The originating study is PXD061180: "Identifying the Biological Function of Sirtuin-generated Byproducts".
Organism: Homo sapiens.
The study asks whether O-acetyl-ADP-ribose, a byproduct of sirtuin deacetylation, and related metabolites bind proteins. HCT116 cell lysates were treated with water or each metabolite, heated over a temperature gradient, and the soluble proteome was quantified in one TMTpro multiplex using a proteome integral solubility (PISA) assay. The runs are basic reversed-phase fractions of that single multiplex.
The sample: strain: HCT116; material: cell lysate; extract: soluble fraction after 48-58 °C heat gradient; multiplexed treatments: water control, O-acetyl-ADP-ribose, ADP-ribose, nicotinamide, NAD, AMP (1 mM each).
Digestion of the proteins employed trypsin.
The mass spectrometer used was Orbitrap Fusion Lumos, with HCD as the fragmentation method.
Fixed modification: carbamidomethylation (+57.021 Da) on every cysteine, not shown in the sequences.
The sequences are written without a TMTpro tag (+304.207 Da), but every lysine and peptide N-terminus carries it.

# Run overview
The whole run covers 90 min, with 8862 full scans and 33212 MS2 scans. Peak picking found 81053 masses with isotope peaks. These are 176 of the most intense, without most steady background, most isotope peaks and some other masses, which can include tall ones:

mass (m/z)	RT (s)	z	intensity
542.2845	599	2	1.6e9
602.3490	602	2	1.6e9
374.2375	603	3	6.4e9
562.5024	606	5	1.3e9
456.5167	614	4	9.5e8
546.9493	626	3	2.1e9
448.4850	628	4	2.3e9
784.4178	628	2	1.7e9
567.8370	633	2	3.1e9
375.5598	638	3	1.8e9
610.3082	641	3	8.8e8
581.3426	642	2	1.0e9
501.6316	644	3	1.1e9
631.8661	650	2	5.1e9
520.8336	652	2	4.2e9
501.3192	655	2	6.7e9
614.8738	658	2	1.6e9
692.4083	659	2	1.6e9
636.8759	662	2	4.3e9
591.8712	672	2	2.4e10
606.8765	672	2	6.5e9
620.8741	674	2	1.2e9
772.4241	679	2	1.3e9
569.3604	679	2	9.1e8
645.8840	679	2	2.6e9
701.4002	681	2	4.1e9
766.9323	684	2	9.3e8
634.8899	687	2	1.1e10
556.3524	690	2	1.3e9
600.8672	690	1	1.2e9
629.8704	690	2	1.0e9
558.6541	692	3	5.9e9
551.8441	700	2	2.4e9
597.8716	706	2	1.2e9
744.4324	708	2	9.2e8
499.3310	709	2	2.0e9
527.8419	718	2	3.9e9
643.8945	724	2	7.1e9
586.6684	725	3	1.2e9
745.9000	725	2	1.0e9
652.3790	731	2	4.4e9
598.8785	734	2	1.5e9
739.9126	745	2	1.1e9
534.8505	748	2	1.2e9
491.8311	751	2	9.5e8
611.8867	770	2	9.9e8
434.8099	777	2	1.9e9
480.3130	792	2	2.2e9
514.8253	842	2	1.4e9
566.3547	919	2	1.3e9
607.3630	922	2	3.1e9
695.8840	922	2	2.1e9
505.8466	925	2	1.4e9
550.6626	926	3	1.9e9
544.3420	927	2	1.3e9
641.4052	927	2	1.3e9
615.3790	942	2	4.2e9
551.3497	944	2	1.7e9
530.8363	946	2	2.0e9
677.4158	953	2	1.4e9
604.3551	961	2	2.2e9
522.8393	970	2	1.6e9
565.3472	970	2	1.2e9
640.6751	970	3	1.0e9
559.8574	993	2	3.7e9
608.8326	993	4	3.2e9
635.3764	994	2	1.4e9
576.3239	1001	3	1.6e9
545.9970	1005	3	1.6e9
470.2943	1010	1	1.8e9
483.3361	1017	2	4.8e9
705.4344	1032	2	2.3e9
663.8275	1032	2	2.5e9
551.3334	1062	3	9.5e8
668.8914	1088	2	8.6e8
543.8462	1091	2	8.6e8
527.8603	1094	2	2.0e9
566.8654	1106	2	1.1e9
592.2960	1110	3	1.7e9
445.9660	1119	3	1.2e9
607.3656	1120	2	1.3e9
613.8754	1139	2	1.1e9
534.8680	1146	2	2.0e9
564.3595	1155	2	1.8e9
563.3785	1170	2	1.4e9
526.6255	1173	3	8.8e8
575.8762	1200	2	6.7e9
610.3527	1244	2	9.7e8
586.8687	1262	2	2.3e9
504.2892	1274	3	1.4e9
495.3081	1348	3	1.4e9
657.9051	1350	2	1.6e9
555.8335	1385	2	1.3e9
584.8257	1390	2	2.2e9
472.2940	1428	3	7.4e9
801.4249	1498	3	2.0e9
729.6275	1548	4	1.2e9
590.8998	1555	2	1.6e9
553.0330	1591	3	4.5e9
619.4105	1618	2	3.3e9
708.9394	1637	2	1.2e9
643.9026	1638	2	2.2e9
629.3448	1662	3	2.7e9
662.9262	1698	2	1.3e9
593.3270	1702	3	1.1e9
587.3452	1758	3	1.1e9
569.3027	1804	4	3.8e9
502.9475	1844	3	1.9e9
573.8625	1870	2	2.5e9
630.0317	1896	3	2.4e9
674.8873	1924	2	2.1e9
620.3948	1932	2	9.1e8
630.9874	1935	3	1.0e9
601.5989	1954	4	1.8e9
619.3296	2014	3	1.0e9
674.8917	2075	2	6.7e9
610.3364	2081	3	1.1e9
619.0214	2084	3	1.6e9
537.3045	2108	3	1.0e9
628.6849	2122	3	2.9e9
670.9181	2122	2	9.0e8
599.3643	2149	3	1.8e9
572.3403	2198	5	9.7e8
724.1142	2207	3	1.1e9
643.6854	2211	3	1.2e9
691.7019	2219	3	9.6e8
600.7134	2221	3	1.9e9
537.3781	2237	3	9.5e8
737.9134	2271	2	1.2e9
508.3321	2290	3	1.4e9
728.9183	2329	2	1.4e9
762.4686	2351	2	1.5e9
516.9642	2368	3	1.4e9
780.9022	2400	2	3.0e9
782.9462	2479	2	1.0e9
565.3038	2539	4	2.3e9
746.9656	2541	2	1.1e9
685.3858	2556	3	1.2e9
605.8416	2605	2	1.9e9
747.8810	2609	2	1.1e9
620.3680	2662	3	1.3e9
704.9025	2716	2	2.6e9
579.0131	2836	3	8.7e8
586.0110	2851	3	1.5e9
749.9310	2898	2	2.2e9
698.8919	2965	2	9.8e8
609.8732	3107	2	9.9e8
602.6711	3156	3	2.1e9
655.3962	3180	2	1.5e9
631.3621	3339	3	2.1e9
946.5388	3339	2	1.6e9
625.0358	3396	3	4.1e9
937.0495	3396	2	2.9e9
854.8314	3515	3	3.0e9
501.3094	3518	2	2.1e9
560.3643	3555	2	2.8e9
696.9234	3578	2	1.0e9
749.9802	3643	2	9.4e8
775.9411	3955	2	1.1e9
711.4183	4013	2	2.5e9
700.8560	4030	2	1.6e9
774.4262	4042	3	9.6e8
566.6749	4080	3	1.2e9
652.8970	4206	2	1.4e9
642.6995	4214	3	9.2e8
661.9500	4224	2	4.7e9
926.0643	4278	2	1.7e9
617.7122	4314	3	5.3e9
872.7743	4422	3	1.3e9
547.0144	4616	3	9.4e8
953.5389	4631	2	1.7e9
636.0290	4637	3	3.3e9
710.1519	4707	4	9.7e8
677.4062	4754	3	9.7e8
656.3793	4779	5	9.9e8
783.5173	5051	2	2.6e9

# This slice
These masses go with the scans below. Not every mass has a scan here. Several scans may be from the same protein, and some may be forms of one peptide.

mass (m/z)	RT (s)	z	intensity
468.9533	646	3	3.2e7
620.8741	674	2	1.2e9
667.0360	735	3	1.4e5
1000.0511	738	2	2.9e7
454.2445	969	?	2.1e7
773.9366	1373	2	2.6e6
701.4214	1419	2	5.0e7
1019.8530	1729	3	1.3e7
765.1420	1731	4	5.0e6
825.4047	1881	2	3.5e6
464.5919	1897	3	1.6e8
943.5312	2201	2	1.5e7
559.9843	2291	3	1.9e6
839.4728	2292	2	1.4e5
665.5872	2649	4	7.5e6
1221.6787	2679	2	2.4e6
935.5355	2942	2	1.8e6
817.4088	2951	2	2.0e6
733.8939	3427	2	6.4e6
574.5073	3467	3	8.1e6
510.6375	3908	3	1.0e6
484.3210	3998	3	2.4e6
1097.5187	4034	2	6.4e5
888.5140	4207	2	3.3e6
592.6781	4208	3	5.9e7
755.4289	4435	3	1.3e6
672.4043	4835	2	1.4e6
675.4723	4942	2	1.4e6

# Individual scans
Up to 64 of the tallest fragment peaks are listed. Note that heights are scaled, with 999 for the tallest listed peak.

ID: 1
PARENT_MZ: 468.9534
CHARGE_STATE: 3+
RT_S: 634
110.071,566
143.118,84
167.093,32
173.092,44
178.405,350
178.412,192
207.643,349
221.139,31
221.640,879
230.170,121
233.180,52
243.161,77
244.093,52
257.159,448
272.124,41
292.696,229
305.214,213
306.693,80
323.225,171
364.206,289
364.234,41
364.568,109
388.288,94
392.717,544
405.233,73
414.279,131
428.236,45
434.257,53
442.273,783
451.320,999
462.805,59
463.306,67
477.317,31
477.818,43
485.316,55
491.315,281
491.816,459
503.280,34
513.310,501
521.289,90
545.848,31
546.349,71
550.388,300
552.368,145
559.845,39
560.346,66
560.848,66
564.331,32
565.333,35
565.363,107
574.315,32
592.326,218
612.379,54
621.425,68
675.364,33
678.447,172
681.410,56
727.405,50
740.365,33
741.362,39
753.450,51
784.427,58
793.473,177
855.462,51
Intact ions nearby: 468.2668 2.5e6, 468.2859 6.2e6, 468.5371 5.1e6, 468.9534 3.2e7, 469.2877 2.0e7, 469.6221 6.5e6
Possible identities: {"HAVDGAVK": "99%"}
Source protein: Stalled ribosome sensor GCN1 (GCN1, Q92616)
Fragment assignments:
110.071,immonium H
221.640,b1^2+
244.093,internal DGA
257.159,b2^2+
272.124,internal VDG
305.214,whole tag
306.693,b3^2+
364.206,b4^2+
392.717,b5^2+
414.279,a1
428.236,b6^2+
442.273,b1
451.320,y1
485.316,a2
513.310,b2
550.388,y2
612.379,b3
621.425,y3
678.447,y4
727.405,b4
784.427,b5
793.473,y5
855.462,b6

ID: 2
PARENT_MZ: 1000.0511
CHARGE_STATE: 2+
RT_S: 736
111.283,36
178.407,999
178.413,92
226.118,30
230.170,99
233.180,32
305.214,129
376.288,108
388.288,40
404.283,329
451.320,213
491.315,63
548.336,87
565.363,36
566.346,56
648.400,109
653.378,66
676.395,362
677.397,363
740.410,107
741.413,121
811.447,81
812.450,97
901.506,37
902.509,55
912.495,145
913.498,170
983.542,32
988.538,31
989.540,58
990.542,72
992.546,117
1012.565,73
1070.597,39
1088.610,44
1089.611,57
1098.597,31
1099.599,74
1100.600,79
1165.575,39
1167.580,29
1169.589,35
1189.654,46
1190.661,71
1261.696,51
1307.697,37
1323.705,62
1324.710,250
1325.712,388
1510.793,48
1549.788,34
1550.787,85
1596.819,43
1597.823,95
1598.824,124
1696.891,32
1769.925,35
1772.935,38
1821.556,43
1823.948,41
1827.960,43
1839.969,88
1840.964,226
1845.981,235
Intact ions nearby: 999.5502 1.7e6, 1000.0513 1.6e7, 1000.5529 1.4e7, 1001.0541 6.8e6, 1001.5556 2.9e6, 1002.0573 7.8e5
Possible identities: {"VSGQPQSVTASSDK": "99%"}
Source protein: ADP-ribosylation factor GTPase-activating protein 1 (ARFGAP1, Q8N6T3)
Fragment assignments:
305.214,whole tag
376.288,a1
404.283,b1
451.320,y1
491.315,b2
548.336,b3
566.346,y2
648.400,a4
653.378,y3
676.395,b4
740.410,y4
811.447,y5
901.506,b6
912.495,y6
988.538,b7
1098.597,y8
1323.705,y10

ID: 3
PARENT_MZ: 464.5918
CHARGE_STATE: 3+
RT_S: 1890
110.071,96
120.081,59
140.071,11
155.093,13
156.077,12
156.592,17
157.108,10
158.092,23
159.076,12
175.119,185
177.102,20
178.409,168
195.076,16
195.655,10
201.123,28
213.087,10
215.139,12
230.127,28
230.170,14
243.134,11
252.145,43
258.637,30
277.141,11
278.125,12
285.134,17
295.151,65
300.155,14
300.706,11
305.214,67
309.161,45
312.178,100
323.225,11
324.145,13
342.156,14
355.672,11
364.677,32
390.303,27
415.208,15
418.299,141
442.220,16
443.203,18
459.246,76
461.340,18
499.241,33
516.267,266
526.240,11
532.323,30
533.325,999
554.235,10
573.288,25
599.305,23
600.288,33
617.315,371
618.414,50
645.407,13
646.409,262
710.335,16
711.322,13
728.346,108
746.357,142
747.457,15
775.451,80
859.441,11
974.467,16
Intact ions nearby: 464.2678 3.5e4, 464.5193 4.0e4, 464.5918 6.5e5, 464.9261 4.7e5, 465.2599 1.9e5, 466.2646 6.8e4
Possible identities: {"LDIETGFHR": "99%"}
Source protein: Protein SGT1 homolog (SUGT1, Q9Y2Z0)
Fragment assignments:
110.071,immonium H
120.081,immonium F
156.592,y2^2+
157.108,y1-H2O
158.092,y1-NH3
159.076,internal TG
175.119,y1
215.139,internal IE-CO
230.127,y3^2+
243.134,internal IE
258.637,y4^2+
285.134,internal FH
295.151,y2-NH3
300.155,y5-H2O^2+
305.214,whole tag
309.161,y5^2+
312.178,y2
342.156,internal GFH
364.677,y6-H2O^2+
390.303,a1
418.299,b1
442.220,y3-NH3
443.203,internal TGFH
459.246,y3
499.241,y4-NH3
516.267,y4
533.325,b2
599.305,y5-H2O
600.288,y5-NH3
617.315,y5
618.414,a3
646.409,b3
728.346,y6-H2O
746.357,y6
747.457,a4
775.451,b4
859.441,y7
974.467,y8

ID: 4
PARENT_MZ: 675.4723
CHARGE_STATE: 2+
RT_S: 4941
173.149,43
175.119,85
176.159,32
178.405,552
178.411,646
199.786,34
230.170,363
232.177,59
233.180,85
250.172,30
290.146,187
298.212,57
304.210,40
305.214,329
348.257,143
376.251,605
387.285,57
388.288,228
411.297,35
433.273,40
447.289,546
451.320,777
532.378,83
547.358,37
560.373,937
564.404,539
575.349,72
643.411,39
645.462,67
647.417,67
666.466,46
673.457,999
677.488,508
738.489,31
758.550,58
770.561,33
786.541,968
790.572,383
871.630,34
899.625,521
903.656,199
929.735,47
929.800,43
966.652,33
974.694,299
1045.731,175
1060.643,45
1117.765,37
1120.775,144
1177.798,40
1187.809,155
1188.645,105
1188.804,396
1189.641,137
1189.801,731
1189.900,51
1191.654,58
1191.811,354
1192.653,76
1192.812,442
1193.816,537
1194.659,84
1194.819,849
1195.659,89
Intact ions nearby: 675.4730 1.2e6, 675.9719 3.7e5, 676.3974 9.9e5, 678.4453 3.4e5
Possible identities: {"AALLLLK": "99%"}
Source protein: Stalled ribosome sensor GCN1 (GCN1, Q92616)
Fragment assignments:
298.212,internal ALL
305.214,whole tag
348.257,a1
376.251,b1
411.297,internal ALLL
447.289,b2
451.320,y1
532.378,a3
560.373,b3
564.404,y2
645.462,a4
666.466,precursor-H2O^2+
673.457,b4
677.488,y3
758.550,a5
786.541,b5
790.572,y4
871.630,a6
899.625,b6
903.656,y5
974.694,y6

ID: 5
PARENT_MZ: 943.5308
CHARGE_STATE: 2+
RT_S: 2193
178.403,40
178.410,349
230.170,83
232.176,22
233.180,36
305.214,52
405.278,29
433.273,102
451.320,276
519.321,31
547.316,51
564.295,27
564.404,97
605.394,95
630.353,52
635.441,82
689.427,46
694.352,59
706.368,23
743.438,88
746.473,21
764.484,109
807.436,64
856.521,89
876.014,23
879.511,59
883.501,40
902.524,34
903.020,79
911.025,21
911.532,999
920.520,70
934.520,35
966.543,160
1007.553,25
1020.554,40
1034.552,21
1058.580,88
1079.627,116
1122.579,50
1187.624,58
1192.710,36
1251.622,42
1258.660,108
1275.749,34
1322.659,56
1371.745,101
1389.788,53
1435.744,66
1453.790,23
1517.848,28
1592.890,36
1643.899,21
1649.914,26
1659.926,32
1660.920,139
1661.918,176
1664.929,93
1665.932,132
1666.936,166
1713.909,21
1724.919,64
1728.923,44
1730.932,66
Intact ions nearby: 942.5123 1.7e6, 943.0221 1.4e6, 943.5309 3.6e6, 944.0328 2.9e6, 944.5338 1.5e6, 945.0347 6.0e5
Possible identities: {"QNM[Oxidation]ILSDEAIK": "99%"}
Source protein: Transport and Golgi organization protein 1 homolog (MIA3, Q5JRA6)
Fragment assignments:
305.214,whole tag
405.278,a1
433.273,b1
451.320,y1
519.321,a2
547.316,b2
564.404,y2
630.353,b3-CH4SO
635.441,y3
694.352,b3
743.438,b4-CH4SO
746.473,y4-H2O
764.484,y4
807.436,b4
856.521,b5-CH4SO
879.511,y5
911.532,precursor-CH4SO^2+
920.520,b5
934.520,precursor-H2O^2+
966.543,y6
1007.553,b6
1058.580,b7-CH4SO
1079.627,y7
1122.579,b7
1187.624,b8-CH4SO
1192.710,y8
1251.622,b8
1258.660,b9-CH4SO
1275.749,y9-CH4SO
1322.659,b9
1371.745,b10-CH4SO
1389.788,y10-CH4SO
1435.744,b10
1453.790,y10

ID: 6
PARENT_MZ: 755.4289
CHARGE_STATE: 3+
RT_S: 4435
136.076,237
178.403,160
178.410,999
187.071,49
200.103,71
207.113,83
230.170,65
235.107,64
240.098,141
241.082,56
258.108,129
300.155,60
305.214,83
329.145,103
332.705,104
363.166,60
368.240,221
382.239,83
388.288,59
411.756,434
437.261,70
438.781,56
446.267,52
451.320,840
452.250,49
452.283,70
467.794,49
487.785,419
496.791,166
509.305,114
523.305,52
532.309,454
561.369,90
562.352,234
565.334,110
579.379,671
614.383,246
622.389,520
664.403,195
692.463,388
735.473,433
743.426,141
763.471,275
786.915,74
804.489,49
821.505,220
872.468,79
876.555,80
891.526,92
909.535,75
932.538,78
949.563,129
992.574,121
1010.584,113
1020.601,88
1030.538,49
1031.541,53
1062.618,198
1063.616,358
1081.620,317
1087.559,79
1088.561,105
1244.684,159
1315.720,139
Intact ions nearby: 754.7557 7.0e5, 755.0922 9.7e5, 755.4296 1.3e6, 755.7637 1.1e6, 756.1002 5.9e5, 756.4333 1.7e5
Possible identities: {"FGLISSTAYAQEIQK": "99%"}
Source protein: Nuclear factor interleukin-3-regulated protein (NFIL3, Q16649)
Fragment assignments:
136.076,immonium Y
200.103,internal AQ
207.113,internal AY-CO
235.107,internal AY
240.098,internal QE-H2O
258.108,internal QE
305.214,whole tag
329.145,internal AQE
363.166,internal YAQ
451.320,y1
452.283,b1
509.305,b2
561.369,y2-H2O
562.352,y2-NH3
579.379,y2
622.389,b3
692.463,y3
735.473,b4
804.489,b5-H2O
821.505,y4
891.526,b6-H2O
909.535,b6
932.538,y5-NH3
949.563,y5
992.574,b7-H2O
1010.584,b7
1020.601,y6
1063.616,b8-H2O
1081.620,b8
1244.684,b9
1315.720,b10

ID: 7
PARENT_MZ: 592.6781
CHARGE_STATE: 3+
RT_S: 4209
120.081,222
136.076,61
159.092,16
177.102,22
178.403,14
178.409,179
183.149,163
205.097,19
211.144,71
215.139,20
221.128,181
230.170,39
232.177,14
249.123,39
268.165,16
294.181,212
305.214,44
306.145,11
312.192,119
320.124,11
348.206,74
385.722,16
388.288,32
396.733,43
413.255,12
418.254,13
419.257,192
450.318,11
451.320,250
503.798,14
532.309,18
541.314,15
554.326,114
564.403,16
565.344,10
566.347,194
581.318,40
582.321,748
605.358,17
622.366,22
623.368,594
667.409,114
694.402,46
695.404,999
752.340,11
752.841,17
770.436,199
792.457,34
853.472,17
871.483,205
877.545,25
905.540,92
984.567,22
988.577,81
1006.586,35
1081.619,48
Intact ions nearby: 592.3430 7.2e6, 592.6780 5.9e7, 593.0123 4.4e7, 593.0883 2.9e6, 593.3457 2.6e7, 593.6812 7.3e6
Possible identities: {"NYLPITFGDK": "99%"}
Source protein: Stalled ribosome sensor GCN1 (GCN1, Q92616)
Fragment assignments:
120.081,immonium F
136.076,immonium Y
177.102,internal FG-CO
183.149,internal LP-CO
205.097,internal FG
211.144,internal LP
215.139,internal IT
221.128,internal TF-CO
249.123,internal TF
294.181,internal PIT-H2O
305.214,whole tag
306.145,internal TFG
312.192,internal PIT
320.124,internal FGD
385.722,y4^2+
419.257,b1
451.320,y1
532.309,y7-H2O^2+
541.314,y7^2+
554.326,a2
566.347,y2
582.321,b2
605.358,y3-H2O
623.368,y3
667.409,a3
695.404,b3
770.436,y4
792.457,b4
853.472,y5-H2O
871.483,y5
877.545,a5
905.540,b5
984.567,y6
988.577,b6-H2O
1006.586,b6
1081.619,y7

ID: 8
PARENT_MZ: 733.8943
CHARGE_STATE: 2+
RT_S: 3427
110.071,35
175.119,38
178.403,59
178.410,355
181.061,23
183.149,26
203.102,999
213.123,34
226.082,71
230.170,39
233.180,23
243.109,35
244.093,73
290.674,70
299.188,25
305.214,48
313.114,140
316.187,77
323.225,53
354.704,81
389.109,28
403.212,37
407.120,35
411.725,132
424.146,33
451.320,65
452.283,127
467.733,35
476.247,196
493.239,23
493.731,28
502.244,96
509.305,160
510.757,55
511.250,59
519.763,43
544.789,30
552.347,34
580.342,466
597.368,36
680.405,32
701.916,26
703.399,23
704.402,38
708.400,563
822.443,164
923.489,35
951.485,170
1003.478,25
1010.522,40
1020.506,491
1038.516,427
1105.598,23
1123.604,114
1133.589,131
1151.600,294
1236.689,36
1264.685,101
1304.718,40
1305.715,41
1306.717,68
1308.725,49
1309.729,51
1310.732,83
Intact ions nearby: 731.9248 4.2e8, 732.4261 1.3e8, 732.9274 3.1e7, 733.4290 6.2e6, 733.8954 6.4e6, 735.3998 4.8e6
Possible identities: {"FGAQNESLLPS": "99%"}
Source protein: Coatomer subunit gamma-2 (COPG2, Q9UBF2)
Fragment assignments:
203.102,y2
226.082,internal NE-H2O
243.109,internal QN
244.093,internal NE
305.214,whole tag
316.187,y3
452.283,b1
509.305,b2
552.347,a3
580.342,b3
680.405,a4
708.400,b4
822.443,b5
923.489,a6
951.485,b6
1010.522,a7
1020.506,b7-H2O
1038.516,b7
1123.604,a8
1133.589,b8-H2O
1151.600,b8
1236.689,a9
1264.685,b9

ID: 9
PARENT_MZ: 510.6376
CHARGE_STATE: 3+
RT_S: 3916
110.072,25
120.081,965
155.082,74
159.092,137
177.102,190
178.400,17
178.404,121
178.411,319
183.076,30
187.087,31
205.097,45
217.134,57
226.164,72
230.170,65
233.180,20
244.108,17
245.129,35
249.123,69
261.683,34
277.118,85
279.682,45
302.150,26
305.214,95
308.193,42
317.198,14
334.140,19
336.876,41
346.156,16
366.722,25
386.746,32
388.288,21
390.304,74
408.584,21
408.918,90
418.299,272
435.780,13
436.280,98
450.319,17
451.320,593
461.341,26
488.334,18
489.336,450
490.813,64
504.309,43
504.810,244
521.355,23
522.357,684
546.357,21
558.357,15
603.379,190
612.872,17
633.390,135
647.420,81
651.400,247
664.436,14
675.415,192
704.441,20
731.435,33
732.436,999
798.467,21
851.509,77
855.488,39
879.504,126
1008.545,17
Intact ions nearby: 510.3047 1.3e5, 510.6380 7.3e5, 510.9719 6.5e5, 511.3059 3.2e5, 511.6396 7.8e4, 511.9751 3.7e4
Possible identities: {"LAWGFEAK": "99%"}
Source protein: Protein FAM204A (FAM204A, Q9H8W3)
Fragment assignments:
120.081,immonium F
159.092,immonium W
177.102,internal GF-CO
205.097,internal GF
226.164,y1^2+
244.108,internal WG
249.123,internal FE-CO
261.683,y2^2+
277.118,internal FE
305.214,whole tag
317.198,y3-H2O^2+
334.140,internal GFE
390.304,a1
418.299,b1
451.320,y1
461.341,a2
489.336,b2
522.357,y2
633.390,y3-H2O
647.420,a3
651.400,y3
675.415,b3
704.441,a4
732.436,b4
798.467,y4
851.509,a5
855.488,y5
879.504,b5
1008.545,b6

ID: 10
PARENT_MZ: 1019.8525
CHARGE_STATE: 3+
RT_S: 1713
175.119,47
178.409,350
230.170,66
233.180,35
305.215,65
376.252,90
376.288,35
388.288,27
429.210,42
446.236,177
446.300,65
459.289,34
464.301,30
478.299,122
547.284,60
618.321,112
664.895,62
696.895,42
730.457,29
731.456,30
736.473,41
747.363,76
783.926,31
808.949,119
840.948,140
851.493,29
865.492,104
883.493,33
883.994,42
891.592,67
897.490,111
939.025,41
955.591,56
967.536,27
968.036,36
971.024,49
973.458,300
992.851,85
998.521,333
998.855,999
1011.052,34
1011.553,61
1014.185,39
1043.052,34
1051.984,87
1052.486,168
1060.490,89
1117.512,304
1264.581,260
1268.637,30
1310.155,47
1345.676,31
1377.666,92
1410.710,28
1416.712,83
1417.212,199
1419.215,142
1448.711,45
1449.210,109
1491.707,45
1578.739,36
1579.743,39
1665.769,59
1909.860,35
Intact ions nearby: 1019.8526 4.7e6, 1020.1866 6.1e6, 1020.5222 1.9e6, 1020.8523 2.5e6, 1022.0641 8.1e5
Possible identities: {"AM[Oxidation]KPPGGESSNLFGSPEEATPSSR": "99%"}
Source protein: Jupiter microtubule associated homolog 2 (JPT2, Q9H910)
Fragment assignments:
175.119,y1
305.215,whole tag
376.252,b1
429.210,y4-NH3
446.236,y4
459.289,b2-CH4SO
478.299,b3^2+
547.284,y5
618.321,y6
696.895,b8^2+
747.363,y7
783.926,b10^2+
840.948,b11^2+
891.592,b3-CH4SO
897.490,b12^2+
955.591,b3
971.024,b13^2+
973.458,y9
998.521,precursor-CH4SO^3+
998.855,precursor-CH4SO^3+ 13C
1014.185,precursor-NH3^3+
1043.052,b15^2+
1051.984,y21^2+
1052.486,y21^2+ 13C
1060.490,y10
1117.512,y11
1264.581,y12
1377.666,y13
1491.707,y14
1578.739,y15
1579.743,y15 13C
1665.769,y16

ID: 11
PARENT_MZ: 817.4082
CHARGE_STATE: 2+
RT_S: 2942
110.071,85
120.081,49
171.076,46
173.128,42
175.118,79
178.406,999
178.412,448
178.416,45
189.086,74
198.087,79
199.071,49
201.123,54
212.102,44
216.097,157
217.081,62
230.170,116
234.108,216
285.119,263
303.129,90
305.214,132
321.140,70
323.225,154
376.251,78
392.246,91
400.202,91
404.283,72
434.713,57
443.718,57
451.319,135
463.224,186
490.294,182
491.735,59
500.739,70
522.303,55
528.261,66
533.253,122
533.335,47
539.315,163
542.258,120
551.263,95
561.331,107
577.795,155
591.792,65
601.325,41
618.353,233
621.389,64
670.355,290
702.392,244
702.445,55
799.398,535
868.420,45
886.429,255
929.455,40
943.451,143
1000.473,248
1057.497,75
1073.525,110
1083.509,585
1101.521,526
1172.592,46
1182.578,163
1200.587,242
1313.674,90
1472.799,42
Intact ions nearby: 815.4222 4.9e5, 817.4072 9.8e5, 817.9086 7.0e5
Possible identities: {"SFMESGGTVLSTN": "99%"}
Source protein: Protein SGT1 homolog (SUGT1, Q9Y2Z0)
Fragment assignments:
120.081,immonium F
171.076,internal ST-H2O
173.128,internal TV-CO
189.086,internal ST
201.123,internal TV
216.097,y2-H2O
217.081,y2-NH3
234.108,y2
303.129,y3-H2O
305.214,whole tag
321.140,y3
392.246,b1
539.315,b2
670.355,b3
799.398,b4
868.420,b5-H2O
886.429,b5
943.451,b6
1000.473,b7
1073.525,a8
1083.509,b8-H2O
1101.521,b8
1172.592,a9
1182.578,b9-H2O
1200.587,b9
1313.674,b10

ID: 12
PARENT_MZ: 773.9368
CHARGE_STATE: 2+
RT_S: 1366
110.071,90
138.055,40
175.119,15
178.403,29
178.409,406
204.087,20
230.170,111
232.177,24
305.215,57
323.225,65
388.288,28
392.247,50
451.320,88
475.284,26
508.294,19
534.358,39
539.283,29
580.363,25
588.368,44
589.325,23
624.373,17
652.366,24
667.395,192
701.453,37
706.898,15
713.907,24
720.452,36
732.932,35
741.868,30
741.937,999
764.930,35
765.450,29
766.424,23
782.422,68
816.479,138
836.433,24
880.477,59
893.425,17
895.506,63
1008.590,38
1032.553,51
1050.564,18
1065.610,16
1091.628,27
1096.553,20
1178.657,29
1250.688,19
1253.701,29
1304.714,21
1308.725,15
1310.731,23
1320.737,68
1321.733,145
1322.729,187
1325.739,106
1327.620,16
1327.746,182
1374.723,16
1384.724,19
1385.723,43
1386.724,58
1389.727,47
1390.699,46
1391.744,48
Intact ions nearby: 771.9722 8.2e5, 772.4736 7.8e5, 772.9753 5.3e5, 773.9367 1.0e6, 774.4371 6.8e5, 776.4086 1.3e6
Possible identities: {"SM[Oxidation]ILDSEK": "99%"}
Source protein: Transport and Golgi organization protein 1 homolog (MIA3, Q5JRA6)
Fragment assignments:
305.215,whole tag
392.247,b1
451.320,y1
475.284,b2-CH4SO
539.283,b2
580.363,y2
588.368,b3-CH4SO
624.373,a3
652.366,b3
667.395,y3
701.453,b4-CH4SO
741.937,precursor-CH4SO^2+
764.930,precursor-H2O^2+
765.450,b4
782.422,y4
816.479,b5-CH4SO
880.477,b5
895.506,y5
1008.590,y6
1032.553,b7-CH4SO
1091.628,y7-CH4SO
1096.553,b7

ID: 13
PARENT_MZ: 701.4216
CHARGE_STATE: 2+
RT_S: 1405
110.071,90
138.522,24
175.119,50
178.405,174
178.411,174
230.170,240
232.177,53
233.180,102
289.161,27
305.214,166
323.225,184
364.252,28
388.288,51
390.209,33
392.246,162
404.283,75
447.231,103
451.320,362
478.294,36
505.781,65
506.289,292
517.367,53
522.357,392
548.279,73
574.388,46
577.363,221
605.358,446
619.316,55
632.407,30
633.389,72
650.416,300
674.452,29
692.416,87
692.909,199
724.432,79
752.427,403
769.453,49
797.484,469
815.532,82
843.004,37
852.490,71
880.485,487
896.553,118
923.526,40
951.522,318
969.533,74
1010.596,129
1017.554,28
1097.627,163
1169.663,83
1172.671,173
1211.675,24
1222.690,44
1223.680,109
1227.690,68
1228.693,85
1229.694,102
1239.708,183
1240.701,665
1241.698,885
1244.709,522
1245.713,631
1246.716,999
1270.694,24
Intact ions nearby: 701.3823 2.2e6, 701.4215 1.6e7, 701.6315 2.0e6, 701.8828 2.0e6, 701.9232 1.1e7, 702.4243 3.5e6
Possible identities: {"SNVFQAK": "99%"}
Source protein: DDB1- and CUL4-associated factor 8 (DCAF8, Q5TAQ9)
Fragment assignments:
305.214,whole tag
364.252,a1
392.246,b1
451.320,y1
478.294,a2
506.289,b2
522.357,y2
577.363,a3
605.358,b3
632.407,y3-H2O
633.389,y3-NH3
650.416,y3
692.416,precursor-H2O^2+
692.909,precursor-NH3^2+
724.432,a4
752.427,b4
797.484,y4
852.490,a5
880.485,b5
896.553,y5
923.526,a6
951.522,b6
1010.596,y6

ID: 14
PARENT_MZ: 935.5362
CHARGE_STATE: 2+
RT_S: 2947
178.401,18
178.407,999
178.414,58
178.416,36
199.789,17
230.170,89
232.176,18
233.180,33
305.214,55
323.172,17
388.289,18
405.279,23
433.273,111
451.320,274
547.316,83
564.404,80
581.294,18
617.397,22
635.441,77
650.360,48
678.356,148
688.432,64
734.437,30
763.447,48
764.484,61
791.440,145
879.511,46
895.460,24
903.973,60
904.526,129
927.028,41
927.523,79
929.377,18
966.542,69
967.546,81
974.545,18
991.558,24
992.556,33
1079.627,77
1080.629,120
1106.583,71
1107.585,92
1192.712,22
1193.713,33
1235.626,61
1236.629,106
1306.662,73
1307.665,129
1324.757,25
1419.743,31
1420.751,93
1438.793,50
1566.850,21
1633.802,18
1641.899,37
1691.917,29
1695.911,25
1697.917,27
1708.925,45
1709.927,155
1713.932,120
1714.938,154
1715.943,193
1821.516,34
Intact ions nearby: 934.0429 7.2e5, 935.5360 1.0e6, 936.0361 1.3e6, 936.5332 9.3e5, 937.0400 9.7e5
Compared with scan 5, this peptide measures about 15.99 Da lighter. Shared peaks include that scan's y1, y2, y3, y4, y5, y6, y7 and y8. Moved by the same mass: scan 5's b3 to 678.356, b4 to 791.440, b5 to 904.526, b6 to 991.558, b7 to 1106.583.
Possible identities: {"QNMILSDEAIK": "99%"}
Source protein: Transport and Golgi organization protein 1 homolog (MIA3, Q5JRA6)
Fragment assignments:
305.214,whole tag
405.279,a1
433.273,b1
451.320,y1
547.316,b2
564.404,y2
635.441,y3
650.360,a3
678.356,b3
763.447,a4
764.484,y4
791.440,b4
879.511,y5
904.526,b5
927.028,precursor-NH3^2+
927.523,precursor-NH3^2+ 13C
966.542,y6
967.546,y6 13C
991.558,b6
1079.627,y7
1106.583,b7
1107.585,b7 13C
1192.712,y8
1193.713,y8 13C
1235.626,b8
1306.662,b9
1419.743,b10

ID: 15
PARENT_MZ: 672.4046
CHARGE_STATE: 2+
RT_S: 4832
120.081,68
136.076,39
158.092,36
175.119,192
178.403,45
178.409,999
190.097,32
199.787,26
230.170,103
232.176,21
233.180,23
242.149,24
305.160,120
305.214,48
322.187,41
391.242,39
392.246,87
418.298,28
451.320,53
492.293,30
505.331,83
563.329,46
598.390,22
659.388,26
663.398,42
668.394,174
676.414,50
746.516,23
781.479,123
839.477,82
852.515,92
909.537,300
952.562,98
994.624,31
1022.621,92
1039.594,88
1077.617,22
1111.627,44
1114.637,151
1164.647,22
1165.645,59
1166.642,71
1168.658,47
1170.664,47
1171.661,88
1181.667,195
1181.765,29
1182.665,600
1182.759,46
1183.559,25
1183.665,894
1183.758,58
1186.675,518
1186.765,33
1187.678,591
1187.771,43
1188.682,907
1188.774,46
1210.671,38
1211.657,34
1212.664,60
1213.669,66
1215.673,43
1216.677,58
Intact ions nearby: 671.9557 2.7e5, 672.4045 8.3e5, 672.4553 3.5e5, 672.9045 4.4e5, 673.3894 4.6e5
Possible identities: {"SLYLAGIFR": "99%"}
Source protein: Coatomer subunit gamma-2 (COPG2, Q9UBF2)
Fragment assignments:
120.081,immonium F
136.076,immonium Y
158.092,y1-NH3
175.119,y1
242.149,internal LAG
305.160,y2-NH3
305.214,whole tag
322.187,y2
392.246,b1
492.293,y4
505.331,b2
563.329,y5
659.388,y6-NH3
663.398,precursor-H2O^2+
668.394,b3
676.414,y6
781.479,b4
839.477,y7
852.515,b5
909.537,b6
952.562,y8
994.624,a7
1022.621,b7

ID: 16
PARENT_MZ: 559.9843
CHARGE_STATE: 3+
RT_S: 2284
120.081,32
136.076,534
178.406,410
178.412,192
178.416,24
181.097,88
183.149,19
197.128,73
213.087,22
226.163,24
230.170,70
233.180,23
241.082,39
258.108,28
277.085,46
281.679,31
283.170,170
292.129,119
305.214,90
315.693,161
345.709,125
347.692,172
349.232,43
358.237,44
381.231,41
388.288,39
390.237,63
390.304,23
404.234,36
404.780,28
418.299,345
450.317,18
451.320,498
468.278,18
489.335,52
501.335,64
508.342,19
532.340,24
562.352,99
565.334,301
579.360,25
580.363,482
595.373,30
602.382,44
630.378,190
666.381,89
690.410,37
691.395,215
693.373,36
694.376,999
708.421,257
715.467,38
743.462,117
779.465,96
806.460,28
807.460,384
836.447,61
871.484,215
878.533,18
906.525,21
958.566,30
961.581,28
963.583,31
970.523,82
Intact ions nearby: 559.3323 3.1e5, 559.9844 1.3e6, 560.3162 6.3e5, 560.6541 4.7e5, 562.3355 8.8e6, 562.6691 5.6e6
Possible identities: {"LM[Oxidation]EIYQEK": "99%"}
Source protein: Stalled ribosome sensor GCN1 (GCN1, Q92616)
Fragment assignments:
136.076,immonium Y
226.163,y1^2+
258.108,internal QE
277.085,internal M[Oxidation]E
281.679,y2-H2O^2+
292.129,internal YQ
305.214,whole tag
345.709,y3-H2O^2+
390.304,a1
418.299,b1
451.320,y1
501.335,b2-CH4SO
562.352,y2-H2O
565.334,b2
580.363,y2
630.378,b3-CH4SO
666.381,a3
690.410,y3-H2O
691.395,y3-NH3
694.376,b3
708.421,y3
743.462,b4-CH4SO
779.465,a4
807.460,b4
871.484,y4
906.525,b5-CH4SO
970.523,b5

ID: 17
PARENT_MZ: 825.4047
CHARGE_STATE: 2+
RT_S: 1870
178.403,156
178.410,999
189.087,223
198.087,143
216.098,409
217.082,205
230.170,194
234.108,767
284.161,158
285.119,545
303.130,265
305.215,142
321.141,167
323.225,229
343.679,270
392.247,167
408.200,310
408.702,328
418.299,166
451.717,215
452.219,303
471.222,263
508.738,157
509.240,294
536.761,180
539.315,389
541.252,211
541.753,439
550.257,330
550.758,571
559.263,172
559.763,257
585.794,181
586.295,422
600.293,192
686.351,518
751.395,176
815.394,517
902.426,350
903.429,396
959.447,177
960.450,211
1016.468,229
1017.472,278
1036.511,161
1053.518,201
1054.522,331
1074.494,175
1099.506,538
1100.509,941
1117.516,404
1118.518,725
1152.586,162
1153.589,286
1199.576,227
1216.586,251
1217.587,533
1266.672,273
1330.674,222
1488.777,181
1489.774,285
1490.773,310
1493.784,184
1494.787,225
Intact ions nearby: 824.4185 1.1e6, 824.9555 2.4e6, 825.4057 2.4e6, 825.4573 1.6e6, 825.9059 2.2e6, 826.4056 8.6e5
Compared with scan 11, the neutral mass is about 15.99 Da heavier. Shared peaks include that scan's b1, b2, y2 and y3. Shifted by that mass: that scan's b3 to 686.351, b4 to 815.394, b5 to 902.426, b6 to 959.447, b7 to 1016.468.
Possible identities: {"SFM[Oxidation]ESGGTVLSTN": "99%"}
Source protein: Protein SGT1 homolog (SUGT1, Q9Y2Z0)
Fragment assignments:
216.098,y2-H2O
217.082,y2-NH3
234.108,y2
303.130,y3-H2O
305.215,whole tag
321.141,y3
392.247,b1
539.315,b2
686.351,b3
751.395,b4-CH4SO
815.394,b4
902.426,b5
903.429,b5 13C
959.447,b6
960.450,b6 13C
1016.468,b7
1017.472,b7 13C
1053.518,b8-CH4SO
1099.506,b8-H2O
1117.516,b8
1152.586,b9-CH4SO
1216.586,b9

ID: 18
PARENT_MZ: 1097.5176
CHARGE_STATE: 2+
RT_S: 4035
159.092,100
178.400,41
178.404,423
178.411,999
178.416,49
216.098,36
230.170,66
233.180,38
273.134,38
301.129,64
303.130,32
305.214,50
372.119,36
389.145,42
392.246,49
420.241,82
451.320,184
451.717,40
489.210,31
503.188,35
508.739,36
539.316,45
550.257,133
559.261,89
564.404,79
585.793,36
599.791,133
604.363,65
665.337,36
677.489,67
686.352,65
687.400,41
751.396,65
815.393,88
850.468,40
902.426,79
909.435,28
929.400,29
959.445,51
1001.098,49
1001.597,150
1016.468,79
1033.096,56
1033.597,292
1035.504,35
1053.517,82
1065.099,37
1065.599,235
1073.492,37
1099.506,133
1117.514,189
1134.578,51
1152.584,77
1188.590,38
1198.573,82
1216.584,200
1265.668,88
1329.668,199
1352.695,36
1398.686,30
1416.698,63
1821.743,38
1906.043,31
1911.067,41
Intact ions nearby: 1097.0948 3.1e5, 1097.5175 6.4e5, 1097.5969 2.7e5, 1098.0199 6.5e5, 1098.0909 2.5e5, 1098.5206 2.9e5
Against scan 17, the neutral mass is about 544.23 Da heavier. Shared peaks include scan 17's b2, b3, b4, b5, b6, b7, b8 and b9.
Possible identities: {"SFM[Oxidation]ESGGTVLSTNWSDVG": "99%"}
Source protein: Protein SGT1 homolog (SUGT1, Q9Y2Z0)
Fragment assignments:
159.092,immonium W
216.098,internal GGT
303.130,internal STN
305.214,whole tag
389.145,internal WSD
392.246,b1
489.210,internal STNW
503.188,internal NWSD
539.316,b2
686.352,b3
751.396,b4-CH4SO
815.393,b4
902.426,b5
959.445,b6
1016.468,b7
1053.517,b8-CH4SO
1099.506,b8-H2O
1117.514,b8
1152.584,b9-CH4SO
1188.590,a9
1198.573,b9-H2O
1216.584,b9
1265.668,b10-CH4SO
1329.668,b10
1352.695,b11-CH4SO
1398.686,b11-H2O
1416.698,b11

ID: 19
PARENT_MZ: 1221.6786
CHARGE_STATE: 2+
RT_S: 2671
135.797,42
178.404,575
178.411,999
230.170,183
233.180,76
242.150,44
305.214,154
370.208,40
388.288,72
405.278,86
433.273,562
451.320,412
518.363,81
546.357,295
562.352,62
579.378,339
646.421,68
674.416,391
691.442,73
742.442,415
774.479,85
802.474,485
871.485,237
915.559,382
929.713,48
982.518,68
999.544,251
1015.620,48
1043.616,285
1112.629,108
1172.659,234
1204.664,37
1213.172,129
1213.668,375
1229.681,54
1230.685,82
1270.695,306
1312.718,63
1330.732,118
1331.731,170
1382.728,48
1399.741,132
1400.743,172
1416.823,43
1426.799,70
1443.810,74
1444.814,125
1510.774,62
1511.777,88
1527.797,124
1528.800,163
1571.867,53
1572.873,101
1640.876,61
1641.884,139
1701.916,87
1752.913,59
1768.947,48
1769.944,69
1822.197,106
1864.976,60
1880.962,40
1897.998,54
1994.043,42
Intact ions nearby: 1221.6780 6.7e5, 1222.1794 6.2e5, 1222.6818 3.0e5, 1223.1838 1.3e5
Possible identities: {"QLQQLQEGTLQEYQK": "99%"}
Source protein: Sin3 histone deacetylase corepressor complex component SDS3 (SUDS3, Q9H7L9)
Fragment assignments:
242.150,internal LQ
305.214,whole tag
370.208,internal LQQ
405.278,a1
433.273,b1
451.320,y1
518.363,a2
546.357,b2
562.352,y2-NH3
579.378,y2
646.421,a3
674.416,b3
742.442,y3
774.479,a4
802.474,b4
871.485,y4
915.559,b5
982.518,y5-NH3
999.544,y5
1015.620,a6
1043.616,b6
1112.629,y6
1172.659,b7
1213.172,precursor-NH3^2+
1213.668,y7
1229.681,b8
1230.685,b8 13C
1270.695,y8
1312.718,b9-H2O
1330.732,b9
1331.731,b9 13C
1399.741,y9
1400.743,y9 13C
1443.810,b10
1444.814,b10 13C
1510.774,y10-NH3
1511.777,y10-NH3 13C
1527.797,y10
1528.800,y10 13C
1571.867,b11
1572.873,b11 13C
1640.876,y11
1768.947,y12
1769.944,y12 13C

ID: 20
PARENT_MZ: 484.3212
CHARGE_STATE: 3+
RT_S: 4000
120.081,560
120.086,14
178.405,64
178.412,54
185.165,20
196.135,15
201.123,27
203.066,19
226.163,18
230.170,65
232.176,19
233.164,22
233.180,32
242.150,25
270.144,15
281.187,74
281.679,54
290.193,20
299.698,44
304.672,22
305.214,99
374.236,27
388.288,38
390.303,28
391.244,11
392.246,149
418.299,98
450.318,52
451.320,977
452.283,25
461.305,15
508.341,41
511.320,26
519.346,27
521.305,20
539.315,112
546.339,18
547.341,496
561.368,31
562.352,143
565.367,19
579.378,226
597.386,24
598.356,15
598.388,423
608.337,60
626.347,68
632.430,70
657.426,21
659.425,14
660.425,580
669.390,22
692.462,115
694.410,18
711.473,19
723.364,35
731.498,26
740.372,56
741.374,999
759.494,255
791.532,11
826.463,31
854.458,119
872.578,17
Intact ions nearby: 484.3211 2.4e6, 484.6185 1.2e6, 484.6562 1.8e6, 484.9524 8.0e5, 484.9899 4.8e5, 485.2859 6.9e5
Possible identities: {"LEIVLQK": "85%", "IEIVLQK": "10%"}
The sequence fits with Ile and with Leu.
Source protein: Elongator complex protein 1 (ELP1, O95163) (or a close relative)
Fragment assignments (first sequence):
226.163,y1^2+
242.150,internal LQ
281.679,y2-NH3^2+
290.193,y2^2+
305.214,whole tag
390.303,a1
418.299,b1
451.320,y1
519.346,a2
547.341,b2
561.368,y2-H2O
562.352,y2-NH3
579.378,y2
632.430,a3
660.425,b3
692.462,y3
731.498,a4
759.494,b4
791.532,y4
872.578,b5

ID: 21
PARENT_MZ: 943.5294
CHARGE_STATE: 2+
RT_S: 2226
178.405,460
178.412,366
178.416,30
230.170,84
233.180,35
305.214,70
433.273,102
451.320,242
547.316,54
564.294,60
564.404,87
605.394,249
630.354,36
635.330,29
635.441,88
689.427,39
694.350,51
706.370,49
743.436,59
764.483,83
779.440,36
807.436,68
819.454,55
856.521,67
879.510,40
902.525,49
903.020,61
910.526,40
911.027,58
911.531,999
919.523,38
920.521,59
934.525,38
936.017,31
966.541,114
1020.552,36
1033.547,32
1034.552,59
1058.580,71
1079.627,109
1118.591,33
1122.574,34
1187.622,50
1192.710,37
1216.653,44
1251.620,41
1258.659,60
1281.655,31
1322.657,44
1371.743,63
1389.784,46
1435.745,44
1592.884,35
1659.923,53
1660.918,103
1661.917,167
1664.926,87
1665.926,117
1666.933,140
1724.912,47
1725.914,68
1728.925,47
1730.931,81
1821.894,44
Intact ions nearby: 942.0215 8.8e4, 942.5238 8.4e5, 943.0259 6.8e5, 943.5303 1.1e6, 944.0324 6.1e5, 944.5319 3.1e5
Same precursor as scan 5. The peaks in common include scan 5's y1, y2, y3, y4, y5, y6, y7 and y8.
Possible identities: {"QNM[Oxidation]ILSDEAIK": "99%"}
Source protein: Transport and Golgi organization protein 1 homolog (MIA3, Q5JRA6)
Fragment assignments:
305.214,whole tag
433.273,b1
451.320,y1
547.316,b2
564.404,y2
630.354,b3-CH4SO
635.441,y3
694.350,b3
743.436,b4-CH4SO
764.483,y4
779.440,a4
807.436,b4
856.521,b5-CH4SO
879.510,y5
911.531,precursor-CH4SO^2+
920.521,b5
934.525,precursor-H2O^2+
966.541,y6
1058.580,b7-CH4SO
1079.627,y7
1122.574,b7
1187.622,b8-CH4SO
1192.710,y8
1251.620,b8
1258.659,b9-CH4SO
1322.657,b9
1371.743,b10-CH4SO
1389.784,y10-CH4SO
1435.745,b10

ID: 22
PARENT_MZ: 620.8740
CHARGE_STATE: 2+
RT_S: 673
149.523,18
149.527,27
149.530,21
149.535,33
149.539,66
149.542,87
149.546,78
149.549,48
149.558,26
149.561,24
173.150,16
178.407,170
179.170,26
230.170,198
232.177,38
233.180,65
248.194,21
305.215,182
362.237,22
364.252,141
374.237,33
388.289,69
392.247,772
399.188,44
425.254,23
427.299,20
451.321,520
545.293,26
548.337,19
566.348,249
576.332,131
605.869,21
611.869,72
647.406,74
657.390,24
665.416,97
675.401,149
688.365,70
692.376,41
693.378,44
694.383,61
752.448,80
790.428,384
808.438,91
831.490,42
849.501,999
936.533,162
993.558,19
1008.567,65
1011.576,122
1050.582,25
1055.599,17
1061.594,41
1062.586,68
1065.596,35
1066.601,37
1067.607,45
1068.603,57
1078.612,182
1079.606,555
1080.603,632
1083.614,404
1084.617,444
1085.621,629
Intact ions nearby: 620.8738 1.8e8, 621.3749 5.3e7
Possible identities: none found

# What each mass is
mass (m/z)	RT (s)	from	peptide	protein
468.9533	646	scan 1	HAVDGAVK	GCN1
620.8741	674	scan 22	unlabelled	-
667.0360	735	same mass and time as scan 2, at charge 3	VSGQPQSVTASSDK	ARFGAP1
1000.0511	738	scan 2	VSGQPQSVTASSDK	ARFGAP1
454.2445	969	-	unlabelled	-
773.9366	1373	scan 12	SM[Oxidation]ILDSEK	MIA3
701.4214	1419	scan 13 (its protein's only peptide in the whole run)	SNVFQAK	DCAF8 (rests on one peptide)
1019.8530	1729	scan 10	AM[Oxidation]KPPGGESSNLFGSPEEATPSSR	JPT2
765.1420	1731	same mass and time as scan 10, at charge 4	AM[Oxidation]KPPGGESSNLFGSPEEATPSSR	JPT2
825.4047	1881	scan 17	SFM[Oxidation]ESGGTVLSTN	SUGT1
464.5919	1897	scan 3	LDIETGFHR	SUGT1
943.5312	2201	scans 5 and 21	QNM[Oxidation]ILSDEAIK	MIA3
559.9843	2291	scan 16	LM[Oxidation]EIYQEK	GCN1
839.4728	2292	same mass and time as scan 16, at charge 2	LM[Oxidation]EIYQEK	GCN1
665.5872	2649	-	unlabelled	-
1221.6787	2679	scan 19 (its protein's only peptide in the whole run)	QLQQLQEGTLQEYQK	SUDS3 (rests on one peptide)
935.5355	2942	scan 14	QNMILSDEAIK	MIA3
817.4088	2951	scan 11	SFMESGGTVLSTN	SUGT1
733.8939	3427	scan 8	FGAQNESLLPS	COPG2
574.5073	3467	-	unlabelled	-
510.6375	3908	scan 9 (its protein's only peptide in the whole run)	LAWGFEAK	FAM204A (rests on one peptide)
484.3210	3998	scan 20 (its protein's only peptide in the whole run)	LEIVLQK	ELP1 (or a close relative) (rests on one peptide)
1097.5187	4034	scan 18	SFM[Oxidation]ESGGTVLSTNWSDVG	SUGT1
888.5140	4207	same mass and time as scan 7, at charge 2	NYLPITFGDK	GCN1
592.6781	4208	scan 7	NYLPITFGDK	GCN1
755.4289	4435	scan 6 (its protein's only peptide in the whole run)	FGLISSTAYAQEIQK	NFIL3 (rests on one peptide)
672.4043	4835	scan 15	SLYLAGIFR	COPG2
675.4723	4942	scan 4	AALLLLK	GCN1

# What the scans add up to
- Scans 1, 4, 7 and 16: 4 peptides of Stalled ribosome sensor GCN1 (GCN1, Q92616). These scans cover residues 160-167, 492-498, 1201-1208 and 1761-1770 of its 2671 residues.
- Scans 3, 11, 17 and 18: 3 peptides of Protein SGT1 homolog (SUGT1, Q9Y2Z0). These scans cover residues 108-116 and 331-348 of its 365 residues.
- Scans 5, 12, 14 and 21: 2 peptides of Transport and Golgi organization protein 1 homolog (MIA3, Q5JRA6). These scans cover residues 783-790 and 1254-1264 of its 1907 residues.
- Scans 8 and 15: 2 peptides of Coatomer subunit gamma-2 (COPG2, Q9UBF2). These scans cover residues 498-508 and 824-832 of its 871 residues.